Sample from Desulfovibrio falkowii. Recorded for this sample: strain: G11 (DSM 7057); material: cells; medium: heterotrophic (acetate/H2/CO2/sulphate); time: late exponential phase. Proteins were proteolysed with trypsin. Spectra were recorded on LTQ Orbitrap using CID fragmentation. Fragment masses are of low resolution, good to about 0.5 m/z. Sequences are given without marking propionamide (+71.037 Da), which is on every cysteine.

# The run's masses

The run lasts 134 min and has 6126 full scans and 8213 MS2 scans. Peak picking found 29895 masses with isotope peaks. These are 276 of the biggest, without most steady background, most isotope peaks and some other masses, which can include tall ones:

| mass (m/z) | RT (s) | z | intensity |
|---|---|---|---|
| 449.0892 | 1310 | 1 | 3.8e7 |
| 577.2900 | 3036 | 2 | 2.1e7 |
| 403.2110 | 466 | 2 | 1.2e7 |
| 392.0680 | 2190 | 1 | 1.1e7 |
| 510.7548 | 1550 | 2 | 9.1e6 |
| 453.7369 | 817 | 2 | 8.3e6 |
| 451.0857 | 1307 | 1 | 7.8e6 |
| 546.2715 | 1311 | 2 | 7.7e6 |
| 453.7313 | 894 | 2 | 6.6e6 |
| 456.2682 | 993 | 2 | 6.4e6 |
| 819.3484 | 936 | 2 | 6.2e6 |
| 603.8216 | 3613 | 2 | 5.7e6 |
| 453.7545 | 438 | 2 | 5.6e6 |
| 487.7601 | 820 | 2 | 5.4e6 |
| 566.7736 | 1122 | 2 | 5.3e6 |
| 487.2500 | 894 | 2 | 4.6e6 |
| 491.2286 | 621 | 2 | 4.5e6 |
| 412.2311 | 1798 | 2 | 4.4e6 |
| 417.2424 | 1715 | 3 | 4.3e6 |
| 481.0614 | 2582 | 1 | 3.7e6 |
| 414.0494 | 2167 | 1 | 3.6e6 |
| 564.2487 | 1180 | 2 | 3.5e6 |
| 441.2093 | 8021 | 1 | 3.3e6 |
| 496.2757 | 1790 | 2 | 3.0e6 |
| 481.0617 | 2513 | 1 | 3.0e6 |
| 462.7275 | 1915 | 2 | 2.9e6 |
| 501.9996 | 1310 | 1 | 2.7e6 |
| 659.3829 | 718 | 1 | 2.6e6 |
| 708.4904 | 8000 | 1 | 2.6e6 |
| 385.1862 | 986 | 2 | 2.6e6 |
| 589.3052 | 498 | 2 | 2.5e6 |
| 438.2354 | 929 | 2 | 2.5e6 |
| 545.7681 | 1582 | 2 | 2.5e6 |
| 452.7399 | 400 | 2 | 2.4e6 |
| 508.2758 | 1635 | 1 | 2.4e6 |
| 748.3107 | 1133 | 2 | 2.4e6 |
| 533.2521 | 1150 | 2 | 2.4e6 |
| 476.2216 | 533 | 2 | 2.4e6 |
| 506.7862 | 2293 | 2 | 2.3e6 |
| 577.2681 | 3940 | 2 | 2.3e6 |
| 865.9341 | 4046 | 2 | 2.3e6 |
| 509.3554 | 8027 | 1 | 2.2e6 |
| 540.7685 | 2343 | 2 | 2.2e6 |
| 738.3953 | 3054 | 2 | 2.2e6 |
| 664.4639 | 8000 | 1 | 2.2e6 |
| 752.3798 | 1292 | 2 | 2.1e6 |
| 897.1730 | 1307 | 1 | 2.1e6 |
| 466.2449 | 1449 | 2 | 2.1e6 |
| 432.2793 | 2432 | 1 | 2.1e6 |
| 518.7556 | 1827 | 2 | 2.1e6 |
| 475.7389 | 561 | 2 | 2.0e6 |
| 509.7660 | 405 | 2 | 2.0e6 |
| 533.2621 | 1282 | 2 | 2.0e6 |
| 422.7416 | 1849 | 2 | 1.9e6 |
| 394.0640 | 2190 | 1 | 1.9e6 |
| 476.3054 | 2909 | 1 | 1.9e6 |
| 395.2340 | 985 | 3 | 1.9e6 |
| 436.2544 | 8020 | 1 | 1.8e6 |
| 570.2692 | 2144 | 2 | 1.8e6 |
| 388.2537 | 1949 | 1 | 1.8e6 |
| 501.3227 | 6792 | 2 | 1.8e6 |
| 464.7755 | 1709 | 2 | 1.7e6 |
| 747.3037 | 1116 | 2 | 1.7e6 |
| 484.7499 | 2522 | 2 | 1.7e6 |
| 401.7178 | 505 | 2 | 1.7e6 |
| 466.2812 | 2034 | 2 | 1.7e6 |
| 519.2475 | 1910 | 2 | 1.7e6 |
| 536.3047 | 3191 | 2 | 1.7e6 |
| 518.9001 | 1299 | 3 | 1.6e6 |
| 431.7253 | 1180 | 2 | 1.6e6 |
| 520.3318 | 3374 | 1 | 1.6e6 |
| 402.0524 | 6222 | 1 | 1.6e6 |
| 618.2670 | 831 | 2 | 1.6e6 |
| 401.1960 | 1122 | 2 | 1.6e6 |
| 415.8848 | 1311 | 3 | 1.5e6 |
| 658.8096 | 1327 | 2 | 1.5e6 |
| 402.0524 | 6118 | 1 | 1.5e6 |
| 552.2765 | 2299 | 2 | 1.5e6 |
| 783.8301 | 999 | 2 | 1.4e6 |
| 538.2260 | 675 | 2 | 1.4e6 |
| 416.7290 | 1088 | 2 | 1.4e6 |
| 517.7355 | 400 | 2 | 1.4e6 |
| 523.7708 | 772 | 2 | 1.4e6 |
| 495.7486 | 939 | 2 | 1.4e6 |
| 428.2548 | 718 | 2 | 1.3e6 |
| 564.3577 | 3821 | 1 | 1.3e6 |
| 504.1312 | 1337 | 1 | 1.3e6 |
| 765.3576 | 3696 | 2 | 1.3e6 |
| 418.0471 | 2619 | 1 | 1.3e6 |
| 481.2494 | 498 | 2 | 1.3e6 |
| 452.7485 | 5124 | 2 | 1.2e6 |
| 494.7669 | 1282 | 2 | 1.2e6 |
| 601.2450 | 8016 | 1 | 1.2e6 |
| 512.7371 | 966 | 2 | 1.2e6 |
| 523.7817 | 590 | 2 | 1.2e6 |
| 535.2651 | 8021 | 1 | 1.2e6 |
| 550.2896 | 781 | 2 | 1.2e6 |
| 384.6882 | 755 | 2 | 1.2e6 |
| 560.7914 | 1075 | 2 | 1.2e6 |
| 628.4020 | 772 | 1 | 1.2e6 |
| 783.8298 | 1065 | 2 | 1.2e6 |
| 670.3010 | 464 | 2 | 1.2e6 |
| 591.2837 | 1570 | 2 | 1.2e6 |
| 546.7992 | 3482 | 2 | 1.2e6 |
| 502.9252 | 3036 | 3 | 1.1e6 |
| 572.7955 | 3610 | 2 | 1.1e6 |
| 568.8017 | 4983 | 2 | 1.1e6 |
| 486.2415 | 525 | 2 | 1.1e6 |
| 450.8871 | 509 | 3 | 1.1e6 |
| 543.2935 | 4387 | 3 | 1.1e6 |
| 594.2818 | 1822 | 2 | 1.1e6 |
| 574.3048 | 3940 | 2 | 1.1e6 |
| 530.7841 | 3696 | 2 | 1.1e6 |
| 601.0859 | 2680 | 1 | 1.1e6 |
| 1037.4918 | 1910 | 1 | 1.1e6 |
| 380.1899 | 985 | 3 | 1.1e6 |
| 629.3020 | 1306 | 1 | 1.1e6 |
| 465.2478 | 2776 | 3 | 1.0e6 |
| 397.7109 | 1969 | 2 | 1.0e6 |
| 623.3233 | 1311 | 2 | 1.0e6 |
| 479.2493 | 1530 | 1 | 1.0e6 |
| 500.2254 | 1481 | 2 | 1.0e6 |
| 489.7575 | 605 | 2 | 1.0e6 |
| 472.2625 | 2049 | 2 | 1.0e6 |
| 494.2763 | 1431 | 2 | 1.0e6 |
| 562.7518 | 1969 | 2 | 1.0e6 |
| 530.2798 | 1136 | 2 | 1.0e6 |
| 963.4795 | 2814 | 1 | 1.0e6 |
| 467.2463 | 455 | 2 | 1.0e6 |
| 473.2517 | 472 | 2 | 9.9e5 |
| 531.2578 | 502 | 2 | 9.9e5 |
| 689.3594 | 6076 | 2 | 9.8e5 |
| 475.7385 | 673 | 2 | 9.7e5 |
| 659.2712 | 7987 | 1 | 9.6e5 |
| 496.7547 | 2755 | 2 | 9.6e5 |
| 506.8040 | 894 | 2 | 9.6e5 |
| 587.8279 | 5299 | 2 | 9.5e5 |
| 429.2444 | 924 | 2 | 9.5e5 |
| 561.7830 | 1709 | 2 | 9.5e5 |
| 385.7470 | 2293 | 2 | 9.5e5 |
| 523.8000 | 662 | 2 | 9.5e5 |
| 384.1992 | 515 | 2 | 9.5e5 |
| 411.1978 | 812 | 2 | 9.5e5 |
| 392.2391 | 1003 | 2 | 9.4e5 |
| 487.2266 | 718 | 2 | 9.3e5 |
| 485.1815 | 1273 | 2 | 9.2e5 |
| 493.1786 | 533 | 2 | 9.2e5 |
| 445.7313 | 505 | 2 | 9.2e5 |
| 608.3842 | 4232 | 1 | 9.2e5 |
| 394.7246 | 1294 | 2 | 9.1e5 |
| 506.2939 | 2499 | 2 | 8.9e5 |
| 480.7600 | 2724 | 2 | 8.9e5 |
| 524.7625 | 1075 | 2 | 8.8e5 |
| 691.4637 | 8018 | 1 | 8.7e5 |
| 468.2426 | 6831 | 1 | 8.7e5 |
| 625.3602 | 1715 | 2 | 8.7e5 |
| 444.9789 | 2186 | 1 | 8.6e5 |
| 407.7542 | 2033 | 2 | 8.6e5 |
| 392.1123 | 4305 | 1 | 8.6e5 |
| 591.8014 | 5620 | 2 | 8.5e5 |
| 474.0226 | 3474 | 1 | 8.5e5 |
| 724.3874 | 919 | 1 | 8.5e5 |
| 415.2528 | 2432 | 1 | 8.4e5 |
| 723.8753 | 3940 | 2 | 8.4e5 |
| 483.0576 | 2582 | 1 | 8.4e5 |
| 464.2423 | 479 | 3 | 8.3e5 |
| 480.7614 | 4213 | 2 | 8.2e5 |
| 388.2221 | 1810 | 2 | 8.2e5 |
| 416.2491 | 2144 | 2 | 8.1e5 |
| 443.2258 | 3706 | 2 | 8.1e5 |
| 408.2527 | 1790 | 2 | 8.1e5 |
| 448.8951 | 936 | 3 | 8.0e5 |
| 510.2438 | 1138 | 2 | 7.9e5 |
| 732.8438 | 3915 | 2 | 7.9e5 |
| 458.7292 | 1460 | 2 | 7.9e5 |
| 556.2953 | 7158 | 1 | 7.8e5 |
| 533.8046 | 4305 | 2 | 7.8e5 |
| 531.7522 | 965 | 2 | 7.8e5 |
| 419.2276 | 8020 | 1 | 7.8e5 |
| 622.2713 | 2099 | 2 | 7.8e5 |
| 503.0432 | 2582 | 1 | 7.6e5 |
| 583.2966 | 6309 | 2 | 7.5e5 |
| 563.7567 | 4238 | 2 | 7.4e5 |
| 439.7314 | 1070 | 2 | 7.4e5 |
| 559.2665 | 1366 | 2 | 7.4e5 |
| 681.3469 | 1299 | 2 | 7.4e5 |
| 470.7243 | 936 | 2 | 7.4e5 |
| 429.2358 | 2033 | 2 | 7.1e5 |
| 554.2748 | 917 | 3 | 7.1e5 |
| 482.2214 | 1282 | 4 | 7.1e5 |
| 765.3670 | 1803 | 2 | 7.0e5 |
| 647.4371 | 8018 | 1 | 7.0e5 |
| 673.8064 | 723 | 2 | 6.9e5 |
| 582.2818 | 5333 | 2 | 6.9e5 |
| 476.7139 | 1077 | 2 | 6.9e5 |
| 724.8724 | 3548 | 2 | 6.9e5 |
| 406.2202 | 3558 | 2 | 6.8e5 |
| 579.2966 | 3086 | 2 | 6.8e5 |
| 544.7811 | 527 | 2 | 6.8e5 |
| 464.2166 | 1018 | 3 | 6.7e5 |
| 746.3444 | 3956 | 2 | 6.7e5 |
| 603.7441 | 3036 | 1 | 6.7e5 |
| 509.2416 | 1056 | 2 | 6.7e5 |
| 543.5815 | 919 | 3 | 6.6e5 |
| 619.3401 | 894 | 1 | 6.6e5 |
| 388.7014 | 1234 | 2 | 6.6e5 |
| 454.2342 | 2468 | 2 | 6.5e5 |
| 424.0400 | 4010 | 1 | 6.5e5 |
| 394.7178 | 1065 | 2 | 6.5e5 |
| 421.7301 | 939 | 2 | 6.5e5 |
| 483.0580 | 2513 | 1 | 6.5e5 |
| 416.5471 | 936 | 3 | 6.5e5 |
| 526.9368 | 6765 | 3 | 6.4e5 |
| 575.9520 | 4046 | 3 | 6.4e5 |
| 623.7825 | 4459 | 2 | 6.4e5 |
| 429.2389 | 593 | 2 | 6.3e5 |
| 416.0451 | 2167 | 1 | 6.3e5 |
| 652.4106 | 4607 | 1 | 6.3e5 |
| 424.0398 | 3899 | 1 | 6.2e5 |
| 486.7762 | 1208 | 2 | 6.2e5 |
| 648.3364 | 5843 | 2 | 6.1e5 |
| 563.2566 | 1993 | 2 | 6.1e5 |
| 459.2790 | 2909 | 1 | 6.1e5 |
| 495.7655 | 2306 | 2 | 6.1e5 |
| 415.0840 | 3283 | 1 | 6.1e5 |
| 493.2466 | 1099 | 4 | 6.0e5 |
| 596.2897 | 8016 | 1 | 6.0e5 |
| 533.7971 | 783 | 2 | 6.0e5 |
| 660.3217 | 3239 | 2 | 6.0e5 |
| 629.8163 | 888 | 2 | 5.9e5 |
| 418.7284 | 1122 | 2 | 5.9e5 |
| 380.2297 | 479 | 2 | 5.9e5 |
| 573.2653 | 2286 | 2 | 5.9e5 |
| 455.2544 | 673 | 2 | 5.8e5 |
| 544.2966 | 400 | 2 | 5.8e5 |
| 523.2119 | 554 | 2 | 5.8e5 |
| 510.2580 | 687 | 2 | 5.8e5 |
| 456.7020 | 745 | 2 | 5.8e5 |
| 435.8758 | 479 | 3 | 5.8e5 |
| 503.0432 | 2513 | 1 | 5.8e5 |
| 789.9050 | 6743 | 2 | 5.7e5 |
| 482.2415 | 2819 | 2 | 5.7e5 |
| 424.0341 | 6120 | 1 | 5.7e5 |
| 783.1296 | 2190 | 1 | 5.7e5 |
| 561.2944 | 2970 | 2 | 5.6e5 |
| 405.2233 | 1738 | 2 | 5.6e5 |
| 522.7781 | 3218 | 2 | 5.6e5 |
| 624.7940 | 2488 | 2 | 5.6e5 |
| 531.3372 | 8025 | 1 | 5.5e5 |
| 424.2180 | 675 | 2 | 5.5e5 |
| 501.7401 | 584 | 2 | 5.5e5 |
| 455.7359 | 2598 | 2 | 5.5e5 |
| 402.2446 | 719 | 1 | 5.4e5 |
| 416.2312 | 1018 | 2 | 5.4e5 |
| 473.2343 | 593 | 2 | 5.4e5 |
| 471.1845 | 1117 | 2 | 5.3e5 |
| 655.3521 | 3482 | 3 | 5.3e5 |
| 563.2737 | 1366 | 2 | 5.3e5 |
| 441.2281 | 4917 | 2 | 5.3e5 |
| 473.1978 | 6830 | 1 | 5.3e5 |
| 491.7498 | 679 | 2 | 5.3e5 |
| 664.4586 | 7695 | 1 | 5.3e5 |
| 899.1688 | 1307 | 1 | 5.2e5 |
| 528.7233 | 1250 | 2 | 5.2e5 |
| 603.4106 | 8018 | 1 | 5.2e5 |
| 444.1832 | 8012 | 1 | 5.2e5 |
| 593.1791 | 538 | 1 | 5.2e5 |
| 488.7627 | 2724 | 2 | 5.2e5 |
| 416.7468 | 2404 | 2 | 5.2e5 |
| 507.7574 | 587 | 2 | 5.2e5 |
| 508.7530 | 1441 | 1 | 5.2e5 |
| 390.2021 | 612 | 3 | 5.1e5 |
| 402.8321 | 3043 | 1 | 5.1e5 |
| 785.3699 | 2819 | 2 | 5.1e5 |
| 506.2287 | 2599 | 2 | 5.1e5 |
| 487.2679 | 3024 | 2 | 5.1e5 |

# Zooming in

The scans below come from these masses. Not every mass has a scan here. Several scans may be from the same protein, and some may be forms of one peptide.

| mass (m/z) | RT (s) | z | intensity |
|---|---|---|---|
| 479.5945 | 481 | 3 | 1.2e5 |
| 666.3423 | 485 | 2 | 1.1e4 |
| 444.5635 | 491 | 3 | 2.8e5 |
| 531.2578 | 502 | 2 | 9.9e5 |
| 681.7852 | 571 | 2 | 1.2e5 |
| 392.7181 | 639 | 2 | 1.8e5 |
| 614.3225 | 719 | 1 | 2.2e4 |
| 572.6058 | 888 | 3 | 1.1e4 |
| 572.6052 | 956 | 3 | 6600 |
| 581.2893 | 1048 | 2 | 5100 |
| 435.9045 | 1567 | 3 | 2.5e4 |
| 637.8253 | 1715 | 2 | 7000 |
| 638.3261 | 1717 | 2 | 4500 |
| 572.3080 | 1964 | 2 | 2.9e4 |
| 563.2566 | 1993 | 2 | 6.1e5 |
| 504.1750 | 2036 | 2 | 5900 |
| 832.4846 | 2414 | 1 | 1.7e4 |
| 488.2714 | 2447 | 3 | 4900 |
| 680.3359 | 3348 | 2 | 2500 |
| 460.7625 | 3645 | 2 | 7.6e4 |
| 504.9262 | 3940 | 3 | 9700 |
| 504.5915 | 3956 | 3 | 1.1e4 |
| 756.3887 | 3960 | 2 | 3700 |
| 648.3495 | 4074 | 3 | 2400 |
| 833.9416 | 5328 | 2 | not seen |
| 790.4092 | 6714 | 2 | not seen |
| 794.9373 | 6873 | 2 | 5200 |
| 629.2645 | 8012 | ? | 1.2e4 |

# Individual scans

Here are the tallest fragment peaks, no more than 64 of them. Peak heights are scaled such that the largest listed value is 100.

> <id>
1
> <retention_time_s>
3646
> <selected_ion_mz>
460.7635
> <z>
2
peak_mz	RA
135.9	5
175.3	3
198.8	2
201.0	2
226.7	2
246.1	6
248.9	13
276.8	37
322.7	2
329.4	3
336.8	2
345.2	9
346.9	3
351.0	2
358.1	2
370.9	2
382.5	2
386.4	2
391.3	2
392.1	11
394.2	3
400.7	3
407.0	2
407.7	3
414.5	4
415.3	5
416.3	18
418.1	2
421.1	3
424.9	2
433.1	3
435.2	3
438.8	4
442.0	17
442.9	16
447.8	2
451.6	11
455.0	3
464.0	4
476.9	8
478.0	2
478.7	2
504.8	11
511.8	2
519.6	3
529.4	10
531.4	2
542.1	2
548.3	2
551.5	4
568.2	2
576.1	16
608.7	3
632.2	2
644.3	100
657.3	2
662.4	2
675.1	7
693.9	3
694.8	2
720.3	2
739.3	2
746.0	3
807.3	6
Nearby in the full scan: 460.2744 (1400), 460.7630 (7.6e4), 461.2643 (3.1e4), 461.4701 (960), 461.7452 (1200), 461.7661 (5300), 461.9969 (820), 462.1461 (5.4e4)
Sequence: LYDLAVAR
Posterior probability: 99%
Protein: Uncharacterized protein (Defa_28080, A0ABQ0ECH7)
Annotated peaks: 246.1 y2 +AR; 345.2 y3 +V; 416.3 y4 +A; 529.4 y5 +L; 644.3 y6 +D; 807.3 y7 +Y; 276.8 b2 +LY; 392.1 b3 +D; 576.1 b5 +LA; 248.9 a2; 451.6 precursor-18^2+; 135.9 imm. Y

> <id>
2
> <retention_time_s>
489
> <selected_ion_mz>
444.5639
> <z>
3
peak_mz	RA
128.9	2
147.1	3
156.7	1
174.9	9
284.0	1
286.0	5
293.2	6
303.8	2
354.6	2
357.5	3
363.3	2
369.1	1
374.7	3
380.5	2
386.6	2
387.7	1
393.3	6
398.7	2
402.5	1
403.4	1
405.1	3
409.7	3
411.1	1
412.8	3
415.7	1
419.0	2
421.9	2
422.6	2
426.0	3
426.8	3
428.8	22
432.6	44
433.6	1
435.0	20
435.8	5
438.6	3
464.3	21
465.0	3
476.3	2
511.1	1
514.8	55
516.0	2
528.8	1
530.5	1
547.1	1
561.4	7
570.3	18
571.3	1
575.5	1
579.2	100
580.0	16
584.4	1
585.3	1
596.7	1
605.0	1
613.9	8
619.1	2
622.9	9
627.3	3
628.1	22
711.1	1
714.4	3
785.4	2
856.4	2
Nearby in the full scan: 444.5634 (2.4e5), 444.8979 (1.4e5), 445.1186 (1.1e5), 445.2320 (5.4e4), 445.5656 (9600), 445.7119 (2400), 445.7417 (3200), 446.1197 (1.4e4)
Sequence: SSETAAAEAPKAAK
Posterior probability: 99%
Protein: Large ribosomal subunit protein bL17 (rplQ, A0ABQ0E987)
Annotated peaks: 293.2 y6^2+; 714.4 y7 +E; 393.3 y8^2+ +A; 856.4 y9 +A; 428.8 y9^2+; 464.3 y10^2+ +A; 514.8 y11^2+ +T; 579.2 y12^2+ +E; 622.9 y13^2+ +S; 174.9 b2 +SS; 405.1 b4 +ET; 476.3 b5 +A; 570.3 y12-18^2+; 613.9 y13-18^2+

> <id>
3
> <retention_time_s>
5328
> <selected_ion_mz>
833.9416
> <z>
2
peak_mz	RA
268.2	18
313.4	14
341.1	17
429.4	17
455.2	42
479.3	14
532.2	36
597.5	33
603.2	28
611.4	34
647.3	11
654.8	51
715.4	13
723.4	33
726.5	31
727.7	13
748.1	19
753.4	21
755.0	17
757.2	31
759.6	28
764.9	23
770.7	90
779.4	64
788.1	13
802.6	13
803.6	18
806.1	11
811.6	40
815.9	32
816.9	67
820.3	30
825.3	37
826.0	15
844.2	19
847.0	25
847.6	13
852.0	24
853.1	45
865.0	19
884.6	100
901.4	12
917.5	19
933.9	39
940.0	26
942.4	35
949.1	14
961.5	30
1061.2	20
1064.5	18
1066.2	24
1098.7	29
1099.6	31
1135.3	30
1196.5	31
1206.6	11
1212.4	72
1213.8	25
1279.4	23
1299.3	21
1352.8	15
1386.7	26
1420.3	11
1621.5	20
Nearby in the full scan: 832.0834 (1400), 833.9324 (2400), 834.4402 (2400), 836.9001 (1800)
Sequence: [Acetyl]-SLVINHNLMAANTAR
Posterior probability: 99%
Protein: Flagellin (Defa_13860, A0ABQ0E804)
Annotated peaks: 532.2 y5; 603.2 y6 +A; 847.6 y8 +LM; 961.5 y9 +N; 1098.7 y10 +H; 1212.4 y11 +N; 455.2 b4; 820.3 b7 +NHN; 1064.5 b9 +LM; 1135.3 b10 +A; 1206.6 b11 +A; 825.3 precursor-18^2+

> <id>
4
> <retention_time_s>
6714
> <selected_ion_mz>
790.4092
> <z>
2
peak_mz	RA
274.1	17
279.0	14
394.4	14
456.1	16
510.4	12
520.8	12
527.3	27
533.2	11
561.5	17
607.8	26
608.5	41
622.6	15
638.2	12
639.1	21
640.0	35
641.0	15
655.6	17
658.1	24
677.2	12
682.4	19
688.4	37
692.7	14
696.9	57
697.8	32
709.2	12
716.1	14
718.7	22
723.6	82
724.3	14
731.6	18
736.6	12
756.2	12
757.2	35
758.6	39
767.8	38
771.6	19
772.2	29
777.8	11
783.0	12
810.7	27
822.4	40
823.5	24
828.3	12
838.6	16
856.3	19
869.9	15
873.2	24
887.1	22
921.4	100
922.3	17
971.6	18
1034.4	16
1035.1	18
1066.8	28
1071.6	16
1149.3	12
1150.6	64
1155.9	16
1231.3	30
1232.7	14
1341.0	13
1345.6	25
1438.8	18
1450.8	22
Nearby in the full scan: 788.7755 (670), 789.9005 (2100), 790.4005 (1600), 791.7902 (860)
Sequence: unassigned

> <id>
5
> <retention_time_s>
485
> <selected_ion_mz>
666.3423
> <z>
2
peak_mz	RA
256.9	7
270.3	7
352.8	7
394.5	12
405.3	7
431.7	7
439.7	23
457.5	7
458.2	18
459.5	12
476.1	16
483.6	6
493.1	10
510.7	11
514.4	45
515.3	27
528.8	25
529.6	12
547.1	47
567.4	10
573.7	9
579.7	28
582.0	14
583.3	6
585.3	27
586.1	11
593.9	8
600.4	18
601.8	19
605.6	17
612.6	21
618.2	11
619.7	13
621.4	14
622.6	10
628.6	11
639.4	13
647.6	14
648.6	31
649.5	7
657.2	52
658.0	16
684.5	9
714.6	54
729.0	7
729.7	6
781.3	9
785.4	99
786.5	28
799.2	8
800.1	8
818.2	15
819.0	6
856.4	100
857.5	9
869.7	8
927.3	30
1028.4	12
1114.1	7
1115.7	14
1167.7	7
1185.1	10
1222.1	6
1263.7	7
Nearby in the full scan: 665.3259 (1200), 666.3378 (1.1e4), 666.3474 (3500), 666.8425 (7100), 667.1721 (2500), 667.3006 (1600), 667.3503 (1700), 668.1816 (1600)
Same neutral mass as scan 2, in a different charge state and at about the same time. Shared peaks include scan 2's b4, b5, y7 and y9.
Sequence: SSETAAAEAPKAAK
Posterior probability: 99%
Protein: Large ribosomal subunit protein bL17 (rplQ, A0ABQ0E987)
Annotated peaks: 514.4 y5; 585.3 y6 +A; 714.6 y7 +E; 785.4 y8 +A; 856.4 y9 +A; 927.3 y10 +A; 1028.4 y11 +T; 405.3 b4; 476.1 b5 +A; 547.1 b6 +A; 618.2 b7 +A; 818.2 b9 +EA; 567.4 y6-18; 458.2 b5-18; 800.1 b9-18; 1167.7 b13-18; 657.2 precursor-18^2+; 586.1 y6 iso1; 786.5 y8 iso1; 819.0 b9 iso1; 857.5 y9 iso1

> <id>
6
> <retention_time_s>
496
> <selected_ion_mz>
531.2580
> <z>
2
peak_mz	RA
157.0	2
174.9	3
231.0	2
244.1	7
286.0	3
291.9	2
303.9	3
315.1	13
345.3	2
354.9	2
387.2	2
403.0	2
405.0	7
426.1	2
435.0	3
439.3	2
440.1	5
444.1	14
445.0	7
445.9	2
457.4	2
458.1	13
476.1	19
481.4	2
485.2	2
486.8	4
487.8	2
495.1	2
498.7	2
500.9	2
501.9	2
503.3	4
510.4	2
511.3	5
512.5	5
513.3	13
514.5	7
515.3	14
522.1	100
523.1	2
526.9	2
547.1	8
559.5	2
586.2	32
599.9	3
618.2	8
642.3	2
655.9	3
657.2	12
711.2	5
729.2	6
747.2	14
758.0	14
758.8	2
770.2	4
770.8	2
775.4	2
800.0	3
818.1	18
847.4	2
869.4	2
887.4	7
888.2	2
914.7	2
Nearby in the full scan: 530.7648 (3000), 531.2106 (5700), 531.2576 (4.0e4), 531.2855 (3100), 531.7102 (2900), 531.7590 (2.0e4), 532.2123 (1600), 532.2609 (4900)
Relative to scan 2, the neutral mass is about 270.17 Da lighter. Recurring here: scan 2's b2, b4 and b5. Shifted by that mass: scan 2's y7 to 444.1 (y4 here), y9 to 586.2 (y6 here).
Sequence: SSETAAAEAPK
Posterior probability: 99%
Protein: Large ribosomal subunit protein bL17 (rplQ, A0ABQ0E987)
Annotated peaks: 244.1 y2 +PK; 315.1 y3 +A; 444.1 y4 +E; 515.3 y5 +A; 586.2 y6 +A; 657.2 y7 +A; 758.0 y8 +T; 174.9 b2 +SS; 303.9 b3 +E; 405.0 b4 +T; 476.1 b5 +A; 547.1 b6 +A; 618.2 b7 +A; 747.2 b8 +E; 818.1 b9 +A; 426.1 y4-18; 286.0 b3-18; 387.2 b4-18; 458.1 b5-18; 729.2 b8-18; 522.1 precursor-18^2+; 758.8 y8 iso1

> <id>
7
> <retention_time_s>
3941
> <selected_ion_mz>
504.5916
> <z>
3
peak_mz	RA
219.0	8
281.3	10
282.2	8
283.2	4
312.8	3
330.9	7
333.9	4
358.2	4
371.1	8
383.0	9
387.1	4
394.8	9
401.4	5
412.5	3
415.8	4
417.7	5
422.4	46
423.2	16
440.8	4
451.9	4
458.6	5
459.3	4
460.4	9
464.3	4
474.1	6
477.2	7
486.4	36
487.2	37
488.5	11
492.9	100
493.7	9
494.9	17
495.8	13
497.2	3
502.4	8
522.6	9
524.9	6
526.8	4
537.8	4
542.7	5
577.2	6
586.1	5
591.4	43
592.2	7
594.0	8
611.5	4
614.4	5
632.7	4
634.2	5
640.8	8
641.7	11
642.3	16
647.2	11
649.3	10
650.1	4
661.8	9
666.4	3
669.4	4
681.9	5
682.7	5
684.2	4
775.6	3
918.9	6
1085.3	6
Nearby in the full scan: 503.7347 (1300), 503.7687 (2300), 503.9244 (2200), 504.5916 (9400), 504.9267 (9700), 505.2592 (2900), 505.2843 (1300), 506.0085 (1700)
Sequence: DNTPVMLTGHITGR
Posterior probability: 95%
Protein: YgiW/YdeI family stress tolerance OB fold protein (Defa_18060, A0ABQ0E933)
Annotated peaks: 492.9 y9^2+; 591.4 y11^2+ +PV; 394.8 y11^3+; 642.3 y12^2+ +T; 640.8 b12^2+; 669.4 b13^2+ +G; 422.4 y12-18^3+

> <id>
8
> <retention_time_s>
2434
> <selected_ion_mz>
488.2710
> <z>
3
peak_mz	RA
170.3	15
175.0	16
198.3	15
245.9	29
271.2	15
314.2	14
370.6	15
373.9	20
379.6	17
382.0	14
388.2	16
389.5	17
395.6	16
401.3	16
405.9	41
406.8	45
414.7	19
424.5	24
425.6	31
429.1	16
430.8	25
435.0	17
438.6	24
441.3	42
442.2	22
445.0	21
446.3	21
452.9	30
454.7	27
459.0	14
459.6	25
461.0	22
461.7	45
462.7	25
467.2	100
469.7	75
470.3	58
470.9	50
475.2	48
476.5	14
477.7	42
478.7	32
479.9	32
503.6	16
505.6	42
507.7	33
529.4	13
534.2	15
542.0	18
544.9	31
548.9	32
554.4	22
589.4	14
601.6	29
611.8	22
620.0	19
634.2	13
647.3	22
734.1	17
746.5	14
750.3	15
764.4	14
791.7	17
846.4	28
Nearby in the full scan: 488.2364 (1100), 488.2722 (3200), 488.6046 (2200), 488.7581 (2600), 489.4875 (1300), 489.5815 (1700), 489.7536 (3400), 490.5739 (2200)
Sequence: no peptide assigned

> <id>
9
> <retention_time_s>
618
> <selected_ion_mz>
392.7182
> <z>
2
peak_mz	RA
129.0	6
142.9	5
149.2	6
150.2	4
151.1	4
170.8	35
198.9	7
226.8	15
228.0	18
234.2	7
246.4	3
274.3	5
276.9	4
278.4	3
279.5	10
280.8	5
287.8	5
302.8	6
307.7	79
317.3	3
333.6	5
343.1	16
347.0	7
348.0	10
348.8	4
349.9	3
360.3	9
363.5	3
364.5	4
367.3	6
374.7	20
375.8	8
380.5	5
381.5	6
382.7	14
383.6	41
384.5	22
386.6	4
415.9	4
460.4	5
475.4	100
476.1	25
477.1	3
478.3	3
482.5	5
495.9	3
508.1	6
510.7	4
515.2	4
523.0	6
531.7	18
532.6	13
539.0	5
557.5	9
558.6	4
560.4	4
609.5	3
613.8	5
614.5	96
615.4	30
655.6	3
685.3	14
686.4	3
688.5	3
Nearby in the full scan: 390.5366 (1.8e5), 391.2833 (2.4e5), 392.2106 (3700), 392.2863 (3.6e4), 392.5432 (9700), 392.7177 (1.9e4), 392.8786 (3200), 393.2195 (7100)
Sequence: VAGPGEVR
Posterior probability: 98%
Protein: Triosephosphate isomerase (tpiA, A0ABQ0E7S5)
Annotated peaks: 274.3 y2 +VR; 557.5 y5 +PGE; 279.5 y5^2+; 614.5 y6 +G; 307.7 y6^2+; 685.3 y7 +A; 343.1 y7^2+; 170.8 b2 +VA; 228.0 b3 +G; 383.6 precursor-18^2+; 558.6 y5 iso1; 615.4 y6 iso1; 686.4 y7 iso1

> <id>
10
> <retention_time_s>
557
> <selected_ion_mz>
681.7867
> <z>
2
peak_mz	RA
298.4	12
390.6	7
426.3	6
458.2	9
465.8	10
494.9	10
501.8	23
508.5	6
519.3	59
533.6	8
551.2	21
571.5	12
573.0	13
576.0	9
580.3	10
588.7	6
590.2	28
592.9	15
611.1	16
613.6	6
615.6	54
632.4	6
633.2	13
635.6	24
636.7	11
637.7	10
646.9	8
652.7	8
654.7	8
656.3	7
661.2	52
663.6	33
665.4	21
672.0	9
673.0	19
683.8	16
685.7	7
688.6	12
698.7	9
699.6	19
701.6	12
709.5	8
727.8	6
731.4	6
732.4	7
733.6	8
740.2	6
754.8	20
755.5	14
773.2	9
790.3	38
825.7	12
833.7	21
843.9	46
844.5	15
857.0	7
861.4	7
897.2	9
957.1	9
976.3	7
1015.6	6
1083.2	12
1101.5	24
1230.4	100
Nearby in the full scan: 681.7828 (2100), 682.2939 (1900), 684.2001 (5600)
Sequence: ADEADAEAAKEEN
Posterior probability: 99%
Protein: Large ribosomal subunit protein bL17 (rplQ, A0ABQ0E987)
Annotated peaks: 519.3 y4; 590.2 y5 +A; 661.2 y6 +A; 790.3 y7 +E; 861.4 y8 +A; 976.3 y9 +D; 588.7 y11^2+ +EA; 501.8 b5; 573.0 b6 +A; 773.2 b8 +EA; 1101.5 b11 +AKE; 551.2 b11^2+; 1230.4 b12 +E; 615.6 b12^2+; 673.0 precursor-18^2+

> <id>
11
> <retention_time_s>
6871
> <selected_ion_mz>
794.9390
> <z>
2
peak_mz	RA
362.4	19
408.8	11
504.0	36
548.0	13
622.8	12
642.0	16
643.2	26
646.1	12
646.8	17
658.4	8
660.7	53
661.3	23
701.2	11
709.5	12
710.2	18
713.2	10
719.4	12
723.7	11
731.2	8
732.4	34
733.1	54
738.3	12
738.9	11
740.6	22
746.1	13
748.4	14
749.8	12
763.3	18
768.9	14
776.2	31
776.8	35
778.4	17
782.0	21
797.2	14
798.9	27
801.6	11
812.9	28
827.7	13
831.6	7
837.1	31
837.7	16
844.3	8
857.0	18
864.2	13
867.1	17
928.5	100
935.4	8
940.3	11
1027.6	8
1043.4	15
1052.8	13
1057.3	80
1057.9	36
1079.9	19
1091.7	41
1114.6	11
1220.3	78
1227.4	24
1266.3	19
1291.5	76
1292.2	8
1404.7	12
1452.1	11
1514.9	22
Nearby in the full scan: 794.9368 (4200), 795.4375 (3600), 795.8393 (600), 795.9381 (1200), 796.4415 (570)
Sequence: LAIAYEPVWAIGTGK
Posterior probability: 99%
Protein: Triosephosphate isomerase (tpiA, A0ABQ0E7S5)
Annotated peaks: 362.4 y4; 732.4 y7 +WAI; 831.6 y8 +V; 928.5 y9 +P; 1057.3 y10 +E; 1220.3 y11 +Y; 1291.5 y12 +A; 1404.7 y13 +I; 738.3 y14^2+ +A; 661.3 b6; 1043.4 b9 +PVW; 1114.6 b10 +A; 643.2 b6-18

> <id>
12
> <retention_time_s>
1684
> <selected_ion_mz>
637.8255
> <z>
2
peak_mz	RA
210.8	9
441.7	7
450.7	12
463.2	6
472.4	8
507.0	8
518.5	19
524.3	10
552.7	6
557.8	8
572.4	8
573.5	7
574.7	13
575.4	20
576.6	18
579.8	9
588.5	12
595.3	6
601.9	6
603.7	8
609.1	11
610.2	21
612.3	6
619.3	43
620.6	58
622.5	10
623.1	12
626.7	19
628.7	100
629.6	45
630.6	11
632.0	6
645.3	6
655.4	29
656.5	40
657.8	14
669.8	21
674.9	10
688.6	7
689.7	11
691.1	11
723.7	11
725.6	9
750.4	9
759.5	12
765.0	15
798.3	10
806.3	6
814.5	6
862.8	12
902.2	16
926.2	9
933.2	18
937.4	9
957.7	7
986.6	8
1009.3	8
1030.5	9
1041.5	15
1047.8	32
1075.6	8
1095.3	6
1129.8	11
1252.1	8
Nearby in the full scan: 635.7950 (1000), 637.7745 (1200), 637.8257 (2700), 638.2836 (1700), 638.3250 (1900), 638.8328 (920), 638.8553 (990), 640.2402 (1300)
Sequence: NLNAHYSQLSK
Posterior probability: 60%
Protein: Flagellin (Defa_13860, A0ABQ0E804), if the peptide is right
Annotated peaks: 725.6 y6; 862.8 y7 +H; 1047.8 y9 +NA; 524.3 y9^2+; 1041.5 b9; 628.7 precursor-18^2+

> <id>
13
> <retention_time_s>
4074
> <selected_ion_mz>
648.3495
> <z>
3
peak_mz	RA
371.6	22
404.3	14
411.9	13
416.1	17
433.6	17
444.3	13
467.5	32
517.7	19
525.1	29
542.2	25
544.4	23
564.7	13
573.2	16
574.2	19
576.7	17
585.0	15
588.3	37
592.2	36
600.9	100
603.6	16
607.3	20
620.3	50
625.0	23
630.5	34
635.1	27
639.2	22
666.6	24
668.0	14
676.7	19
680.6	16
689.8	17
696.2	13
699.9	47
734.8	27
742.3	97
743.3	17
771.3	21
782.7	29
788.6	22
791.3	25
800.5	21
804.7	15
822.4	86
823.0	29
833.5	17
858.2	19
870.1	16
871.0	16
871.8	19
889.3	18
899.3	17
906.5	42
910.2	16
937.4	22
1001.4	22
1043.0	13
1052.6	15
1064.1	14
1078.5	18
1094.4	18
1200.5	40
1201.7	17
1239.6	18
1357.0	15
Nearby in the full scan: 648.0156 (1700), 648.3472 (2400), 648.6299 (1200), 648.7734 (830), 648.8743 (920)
Sequence: IFSGHTVTPENTVRLSGK
Posterior probability: 90%
Protein: YgiW/YdeI family stress tolerance OB fold protein (Defa_18060, A0ABQ0E933)
Annotated peaks: 404.3 y4; 742.3 b7; 592.2 b11^2+; 899.3 b17^2+; 906.5 y17-18^2+; 743.3 b7 iso1

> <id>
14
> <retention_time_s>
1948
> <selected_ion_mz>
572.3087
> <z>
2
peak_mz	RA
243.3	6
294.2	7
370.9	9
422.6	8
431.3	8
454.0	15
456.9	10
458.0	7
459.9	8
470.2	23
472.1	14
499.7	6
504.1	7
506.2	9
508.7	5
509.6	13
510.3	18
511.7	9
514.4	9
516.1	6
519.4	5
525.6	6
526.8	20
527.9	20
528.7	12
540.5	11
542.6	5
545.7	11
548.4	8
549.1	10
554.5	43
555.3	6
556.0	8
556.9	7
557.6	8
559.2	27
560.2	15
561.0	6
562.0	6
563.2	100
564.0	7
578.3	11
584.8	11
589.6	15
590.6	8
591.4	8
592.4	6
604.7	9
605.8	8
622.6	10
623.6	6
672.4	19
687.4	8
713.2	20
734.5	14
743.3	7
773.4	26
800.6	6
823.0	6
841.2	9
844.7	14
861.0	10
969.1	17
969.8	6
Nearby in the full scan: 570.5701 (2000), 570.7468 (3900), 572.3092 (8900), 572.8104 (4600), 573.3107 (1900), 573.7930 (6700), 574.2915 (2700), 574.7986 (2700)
Sequence: ADIATLQQGAR
Posterior probability: 99%
Protein: Flagellin (Defa_13860, A0ABQ0E804)
Annotated peaks: 431.3 y4; 559.2 y5 +Q; 672.4 y6 +L; 773.4 y7 +T; 422.6 y8^2+ +A; 370.9 b4; 472.1 b5 +T; 713.2 b7 +LQ; 841.2 b8 +Q; 454.0 b5-18; 563.2 precursor-18^2+

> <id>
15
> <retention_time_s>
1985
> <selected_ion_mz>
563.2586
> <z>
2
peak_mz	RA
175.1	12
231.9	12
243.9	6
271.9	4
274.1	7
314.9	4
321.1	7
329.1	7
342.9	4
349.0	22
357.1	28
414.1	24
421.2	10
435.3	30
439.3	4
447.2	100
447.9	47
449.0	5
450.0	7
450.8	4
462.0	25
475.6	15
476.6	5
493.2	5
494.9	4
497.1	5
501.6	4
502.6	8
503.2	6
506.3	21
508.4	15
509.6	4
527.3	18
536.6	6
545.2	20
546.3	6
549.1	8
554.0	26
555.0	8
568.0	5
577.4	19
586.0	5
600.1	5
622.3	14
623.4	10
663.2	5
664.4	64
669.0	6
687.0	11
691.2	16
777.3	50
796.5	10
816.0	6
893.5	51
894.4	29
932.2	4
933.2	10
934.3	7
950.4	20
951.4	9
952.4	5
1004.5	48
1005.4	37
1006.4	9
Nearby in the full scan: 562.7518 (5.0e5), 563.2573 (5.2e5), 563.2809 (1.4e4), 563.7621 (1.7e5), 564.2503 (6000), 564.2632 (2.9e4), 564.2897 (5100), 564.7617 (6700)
Sequence: CCISAAPYR
Posterior probability: 99%
Annotated peaks: 175.1 y1 +R; 435.3 y3 +PY; 506.3 y4 +A; 577.4 y5 +A; 664.4 y6 +S; 777.3 y7 +I; 349.0 b2 +CC; 462.0 b3 +I; 549.1 b4 +S; 691.2 b6 +AA; 663.2 a6

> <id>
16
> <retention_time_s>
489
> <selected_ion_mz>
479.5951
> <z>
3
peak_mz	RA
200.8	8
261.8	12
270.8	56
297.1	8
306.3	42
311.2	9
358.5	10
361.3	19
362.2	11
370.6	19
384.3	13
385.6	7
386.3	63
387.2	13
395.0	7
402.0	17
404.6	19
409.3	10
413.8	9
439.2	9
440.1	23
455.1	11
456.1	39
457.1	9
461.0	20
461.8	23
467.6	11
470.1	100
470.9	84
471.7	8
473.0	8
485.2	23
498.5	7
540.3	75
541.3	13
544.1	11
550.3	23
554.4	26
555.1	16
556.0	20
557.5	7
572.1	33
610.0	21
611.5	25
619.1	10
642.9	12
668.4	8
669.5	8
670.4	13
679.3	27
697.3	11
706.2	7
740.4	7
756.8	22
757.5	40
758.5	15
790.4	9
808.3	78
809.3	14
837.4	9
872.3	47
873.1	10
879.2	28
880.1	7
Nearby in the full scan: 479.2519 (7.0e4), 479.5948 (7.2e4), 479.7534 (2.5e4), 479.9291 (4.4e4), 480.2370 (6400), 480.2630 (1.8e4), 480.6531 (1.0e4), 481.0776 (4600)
Sequence: EAKPAAEEAPAKPK
Posterior probability: 90%
Protein: Large ribosomal subunit protein bL17 (rplQ, A0ABQ0E987)
Annotated peaks: 540.3 y5; 270.8 y5^2+; 611.5 y6 +A; 306.3 y6^2+; 740.4 y7 +E; 555.1 y11^2+; 619.1 y12^2+ +K; 697.3 b7; 413.8 b8^2+ +E; 311.2 b3-18; 550.3 b6-18; 370.6 y7^2+ or y11^3+; 541.3 y5 iso1

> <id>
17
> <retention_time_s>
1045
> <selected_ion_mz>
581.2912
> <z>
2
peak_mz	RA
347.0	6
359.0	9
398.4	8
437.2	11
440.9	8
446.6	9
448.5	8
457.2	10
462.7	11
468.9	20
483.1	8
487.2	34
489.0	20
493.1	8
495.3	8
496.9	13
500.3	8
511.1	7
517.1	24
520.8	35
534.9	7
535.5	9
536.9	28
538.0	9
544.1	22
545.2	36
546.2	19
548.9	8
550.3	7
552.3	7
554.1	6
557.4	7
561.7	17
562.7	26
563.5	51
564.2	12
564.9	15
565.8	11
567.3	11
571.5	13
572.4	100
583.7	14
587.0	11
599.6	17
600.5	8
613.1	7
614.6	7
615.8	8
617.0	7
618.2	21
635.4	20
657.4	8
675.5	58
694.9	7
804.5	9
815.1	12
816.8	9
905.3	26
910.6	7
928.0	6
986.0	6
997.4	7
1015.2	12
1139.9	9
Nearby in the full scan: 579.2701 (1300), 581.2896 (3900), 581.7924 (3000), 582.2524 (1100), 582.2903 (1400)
Sequence: AGQTEGGVDLSK
Posterior probability: 99%
Protein: Riboflavin biosynthesis protein RibBA (ribBA, A0ABQ0E4C9)
Annotated peaks: 347.0 y3 +LSK; 618.2 y6 +GVD; 675.5 y7 +G; 804.5 y8 +E; 905.3 y9 +T; 517.1 y10^2+ +Q; 487.2 b5; 544.1 b6 +G; 815.1 b9 +GVD; 997.4 b11-18; 572.4 precursor-18^2+

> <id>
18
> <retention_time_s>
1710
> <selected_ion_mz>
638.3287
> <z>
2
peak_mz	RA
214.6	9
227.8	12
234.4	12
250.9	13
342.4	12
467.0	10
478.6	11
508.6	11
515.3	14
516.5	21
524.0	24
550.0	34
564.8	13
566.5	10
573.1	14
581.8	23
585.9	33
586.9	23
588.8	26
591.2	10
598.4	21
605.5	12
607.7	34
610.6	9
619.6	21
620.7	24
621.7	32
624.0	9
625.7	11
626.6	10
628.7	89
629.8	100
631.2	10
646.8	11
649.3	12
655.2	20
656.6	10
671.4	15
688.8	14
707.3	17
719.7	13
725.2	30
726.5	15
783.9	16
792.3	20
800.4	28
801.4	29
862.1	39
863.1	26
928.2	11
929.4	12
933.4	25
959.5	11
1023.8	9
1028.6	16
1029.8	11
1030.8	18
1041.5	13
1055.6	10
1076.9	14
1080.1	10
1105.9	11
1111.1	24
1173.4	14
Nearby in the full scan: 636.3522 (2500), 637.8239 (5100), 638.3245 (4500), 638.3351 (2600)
Sequence: NLNAHYSQLSK selected as M+1
Posterior probability: 99%
Protein: Flagellin (Defa_13860, A0ABQ0E804)
Annotated peaks: 725.2 y6; 862.1 y7 +H; 933.4 y8 +A; 550.0 b5; 800.4 b7 +YS; 928.2 b8 +Q; 1041.5 b9 +L; 628.7 precursor-18^2+; 629.8 precursor-17^2+; 863.1 y7 iso1

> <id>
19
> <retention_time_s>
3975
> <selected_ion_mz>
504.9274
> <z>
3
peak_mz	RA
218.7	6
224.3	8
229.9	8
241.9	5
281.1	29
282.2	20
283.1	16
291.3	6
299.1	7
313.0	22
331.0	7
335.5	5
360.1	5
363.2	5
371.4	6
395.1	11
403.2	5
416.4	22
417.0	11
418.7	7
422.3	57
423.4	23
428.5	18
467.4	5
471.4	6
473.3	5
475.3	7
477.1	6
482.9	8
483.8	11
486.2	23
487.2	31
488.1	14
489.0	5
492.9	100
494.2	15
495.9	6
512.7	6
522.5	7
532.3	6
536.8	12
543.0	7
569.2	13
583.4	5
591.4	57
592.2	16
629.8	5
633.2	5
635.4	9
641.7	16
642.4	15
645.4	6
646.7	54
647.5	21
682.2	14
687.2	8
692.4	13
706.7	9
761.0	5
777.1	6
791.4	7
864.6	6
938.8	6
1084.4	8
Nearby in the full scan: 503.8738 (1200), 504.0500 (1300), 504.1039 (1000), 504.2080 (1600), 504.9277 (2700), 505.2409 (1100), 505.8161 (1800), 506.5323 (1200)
Sequence: DNTPVMLTGHITGR selected as M+1
Posterior probability: 50%
Protein: YgiW/YdeI family stress tolerance OB fold protein (Defa_18060, A0ABQ0E933), if the peptide is right
Annotated peaks: 583.4 y5; 371.4 y7^2+ +TG; 492.9 y9^2+ +ML; 1084.4 y10 +V; 543.0 y10^2+; 591.4 y11^2+ +P; 641.7 y12^2+ +T; 229.9 b2 +DN; 331.0 b3 +T; 422.3 y12-18^3+; 313.0 b3-18

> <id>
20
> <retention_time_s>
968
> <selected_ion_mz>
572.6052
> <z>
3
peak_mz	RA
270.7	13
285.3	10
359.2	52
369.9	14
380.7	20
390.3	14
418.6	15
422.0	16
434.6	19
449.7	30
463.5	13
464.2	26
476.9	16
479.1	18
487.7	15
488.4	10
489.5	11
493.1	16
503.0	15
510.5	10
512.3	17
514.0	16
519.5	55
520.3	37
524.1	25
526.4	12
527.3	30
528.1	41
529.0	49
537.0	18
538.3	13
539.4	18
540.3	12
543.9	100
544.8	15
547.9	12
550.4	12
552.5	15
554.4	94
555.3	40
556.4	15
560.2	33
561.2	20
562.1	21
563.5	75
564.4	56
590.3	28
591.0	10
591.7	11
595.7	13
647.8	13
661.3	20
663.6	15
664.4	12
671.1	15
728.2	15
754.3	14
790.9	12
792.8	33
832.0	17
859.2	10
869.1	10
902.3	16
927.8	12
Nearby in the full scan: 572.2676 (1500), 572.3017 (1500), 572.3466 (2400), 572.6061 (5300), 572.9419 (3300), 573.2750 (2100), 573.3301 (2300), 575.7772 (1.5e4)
Sequence: KPKADEADAEAAKEEN
Posterior probability: 99%
Protein: Large ribosomal subunit protein bL17 (rplQ, A0ABQ0E987)
Annotated peaks: 590.3 y5; 661.3 y6 +A; 270.7 b5^2+; 528.1 b10^2+; 663.6 b13^2+ +AAK; 792.8 b15^2+ +EE; 519.5 y4 or b10-18^2+

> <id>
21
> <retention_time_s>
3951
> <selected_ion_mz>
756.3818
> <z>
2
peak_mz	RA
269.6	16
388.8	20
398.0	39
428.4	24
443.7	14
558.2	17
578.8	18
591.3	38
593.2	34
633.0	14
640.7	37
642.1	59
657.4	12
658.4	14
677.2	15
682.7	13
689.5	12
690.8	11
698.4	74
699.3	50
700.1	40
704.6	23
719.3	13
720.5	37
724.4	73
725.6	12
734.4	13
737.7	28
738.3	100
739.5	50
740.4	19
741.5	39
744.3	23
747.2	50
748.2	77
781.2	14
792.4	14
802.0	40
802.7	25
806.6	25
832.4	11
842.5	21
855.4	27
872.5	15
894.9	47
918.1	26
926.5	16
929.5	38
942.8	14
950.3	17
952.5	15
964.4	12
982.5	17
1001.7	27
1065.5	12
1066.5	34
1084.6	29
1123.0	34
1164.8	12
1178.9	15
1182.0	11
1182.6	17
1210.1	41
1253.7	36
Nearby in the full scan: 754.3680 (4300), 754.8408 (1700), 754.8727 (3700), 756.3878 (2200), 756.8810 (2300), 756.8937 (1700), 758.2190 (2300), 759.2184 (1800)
Sequence: DNTPVMLTGHITGR
Posterior probability: 99%
Protein: YgiW/YdeI family stress tolerance OB fold protein (Defa_18060, A0ABQ0E933)
Annotated peaks: 741.5 y7; 1084.6 y10 +VML; 591.3 y11^2+ +P; 642.1 y12^2+ +T; 428.4 b4; 658.4 b6 +VM; 872.5 b8 +LT; 929.5 b9 +G; 1066.5 b10 +H; 1164.8 y11-17; 747.2 precursor-18^2+

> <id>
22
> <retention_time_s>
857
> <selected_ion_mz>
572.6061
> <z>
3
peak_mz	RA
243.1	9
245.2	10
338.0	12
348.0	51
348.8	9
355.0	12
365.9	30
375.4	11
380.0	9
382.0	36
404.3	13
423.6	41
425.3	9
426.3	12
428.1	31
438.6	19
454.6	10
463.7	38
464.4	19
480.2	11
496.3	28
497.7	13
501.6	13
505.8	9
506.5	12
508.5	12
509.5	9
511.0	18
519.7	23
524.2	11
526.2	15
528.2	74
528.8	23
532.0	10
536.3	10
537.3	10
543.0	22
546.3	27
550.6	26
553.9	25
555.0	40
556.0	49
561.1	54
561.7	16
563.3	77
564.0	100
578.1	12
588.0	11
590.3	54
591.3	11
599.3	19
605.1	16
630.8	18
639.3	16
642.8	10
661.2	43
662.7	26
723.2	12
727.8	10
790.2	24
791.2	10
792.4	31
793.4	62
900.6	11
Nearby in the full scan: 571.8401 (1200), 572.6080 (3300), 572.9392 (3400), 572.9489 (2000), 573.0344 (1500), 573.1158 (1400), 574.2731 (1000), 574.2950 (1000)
The same precursor as scan 20, but 2 min earlier. Shared peaks include that scan's b10^2+, b15^2+, y5 and y6.
Sequence: KPKADEADAEAAKEEN
Posterior probability: 99%
Protein: Large ribosomal subunit protein bL17 (rplQ, A0ABQ0E987)
Annotated peaks: 590.3 y5; 661.2 y6 +A; 790.2 y7 +E; 425.3 b4; 428.1 b8^2+; 463.7 b9^2+ +A; 528.2 b10^2+ +E; 564.0 b11^2+ +A; 599.3 b12^2+ +A; 727.8 b14^2+ +KE; 792.4 b15^2+ +E; 555.0 b11-18^2+; 591.3 y5 iso1; 791.2 y7 iso1

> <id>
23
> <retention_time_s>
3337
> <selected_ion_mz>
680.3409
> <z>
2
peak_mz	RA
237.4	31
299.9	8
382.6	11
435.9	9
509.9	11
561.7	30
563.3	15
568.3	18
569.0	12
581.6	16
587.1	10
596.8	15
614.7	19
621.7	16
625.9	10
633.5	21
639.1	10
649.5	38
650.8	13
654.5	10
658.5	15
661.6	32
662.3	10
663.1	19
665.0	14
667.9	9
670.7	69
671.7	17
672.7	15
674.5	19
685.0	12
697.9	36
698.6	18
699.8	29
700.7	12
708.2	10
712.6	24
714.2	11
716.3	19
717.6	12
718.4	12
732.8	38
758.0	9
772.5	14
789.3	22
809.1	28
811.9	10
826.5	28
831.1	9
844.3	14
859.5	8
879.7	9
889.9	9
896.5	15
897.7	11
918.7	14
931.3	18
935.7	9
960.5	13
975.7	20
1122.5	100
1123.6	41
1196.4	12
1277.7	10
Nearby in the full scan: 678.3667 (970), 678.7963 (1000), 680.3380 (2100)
Sequence: HVFGESDELVAR selected as M+1
Posterior probability: 65%
Protein: Triosephosphate isomerase (tpiA, A0ABQ0E7S5), if the peptide is right
Annotated peaks: 789.3 y7; 975.7 y9 +GE; 1122.5 y10 +F; 561.7 y10^2+; 237.4 b2 +HV; 772.5 b7 or y7-17; 670.7 precursor-18^2+; 1123.6 y10 iso1

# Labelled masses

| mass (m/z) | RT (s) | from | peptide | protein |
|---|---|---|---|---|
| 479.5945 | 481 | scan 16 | EAKPAAEEAPAKPK | rplQ |
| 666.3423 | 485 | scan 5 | SSETAAAEAPKAAK | rplQ |
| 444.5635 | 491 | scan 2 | SSETAAAEAPKAAK | rplQ |
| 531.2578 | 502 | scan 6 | SSETAAAEAPK | rplQ |
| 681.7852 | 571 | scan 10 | ADEADAEAAKEEN | rplQ |
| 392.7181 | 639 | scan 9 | VAGPGEVR | tpiA |
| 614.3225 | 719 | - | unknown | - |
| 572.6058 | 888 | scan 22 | KPKADEADAEAAKEEN | rplQ |
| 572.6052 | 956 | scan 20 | KPKADEADAEAAKEEN | rplQ |
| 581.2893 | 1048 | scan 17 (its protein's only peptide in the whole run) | AGQTEGGVDLSK | ribBA (rests on one peptide) |
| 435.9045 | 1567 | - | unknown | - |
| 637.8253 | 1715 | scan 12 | NLNAHYSQLSK (uncertain) | Flagellin (A0ABQ0E804), if the peptide is right |
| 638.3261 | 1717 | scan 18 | NLNAHYSQLSK selected as M+1 | Flagellin (A0ABQ0E804) |
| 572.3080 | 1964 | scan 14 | ADIATLQQGAR | Flagellin (A0ABQ0E804) |
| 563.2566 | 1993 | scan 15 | CCISAAPYR | - |
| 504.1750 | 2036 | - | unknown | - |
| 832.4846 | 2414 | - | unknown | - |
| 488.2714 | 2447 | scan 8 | unknown | - |
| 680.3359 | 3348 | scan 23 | HVFGESDELVAR selected as M+1 (uncertain) | tpiA, if the peptide is right |
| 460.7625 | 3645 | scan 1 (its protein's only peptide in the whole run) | LYDLAVAR | Uncharacterized protein (A0ABQ0ECH7) (rests on one peptide) |
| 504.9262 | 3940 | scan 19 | DNTPVMLTGHITGR selected as M+1 (uncertain) | YgiW/YdeI family stress tolerance OB fold protein (A0ABQ0E933), if the peptide is right |
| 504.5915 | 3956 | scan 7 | DNTPVMLTGHITGR | YgiW/YdeI family stress tolerance OB fold protein (A0ABQ0E933) |
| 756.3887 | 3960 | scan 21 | DNTPVMLTGHITGR | YgiW/YdeI family stress tolerance OB fold protein (A0ABQ0E933) |
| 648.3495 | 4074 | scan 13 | IFSGHTVTPENTVRLSGK | YgiW/YdeI family stress tolerance OB fold protein (A0ABQ0E933) |
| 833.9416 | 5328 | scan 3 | [Acetyl]-SLVINHNLMAANTAR | Flagellin (A0ABQ0E804) |
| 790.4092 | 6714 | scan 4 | unknown | - |
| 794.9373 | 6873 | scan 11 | LAIAYEPVWAIGTGK | tpiA |
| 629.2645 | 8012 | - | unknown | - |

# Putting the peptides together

- Scans 2, 5, 6, 10, 16, 20 and 22: 5 peptides of Large ribosomal subunit protein bL17 (rplQ, A0ABQ0E987). These scans cover residues 119-132, 138-151 and 155-170 of its 170 residues.
- Scans 3, 14 and 18: 3 peptides of Flagellin (Defa_13860, A0ABQ0E804). These scans cover residues 2-27 and 56-66 of its 302 residues. Scan 12 may belong here too.
- Scans 7, 13 and 21: 2 peptides of YgiW/YdeI family stress tolerance OB fold protein (Defa_18060, A0ABQ0E933). These scans cover residues 52-65 and 90-107 of its 127 residues. Scan 19 may belong here too.
- Scans 9 and 11: 2 peptides of Triosephosphate isomerase (tpiA, A0ABQ0E7S5). These scans cover residues 169-191 of its 255 residues. Scan 23 may belong here too.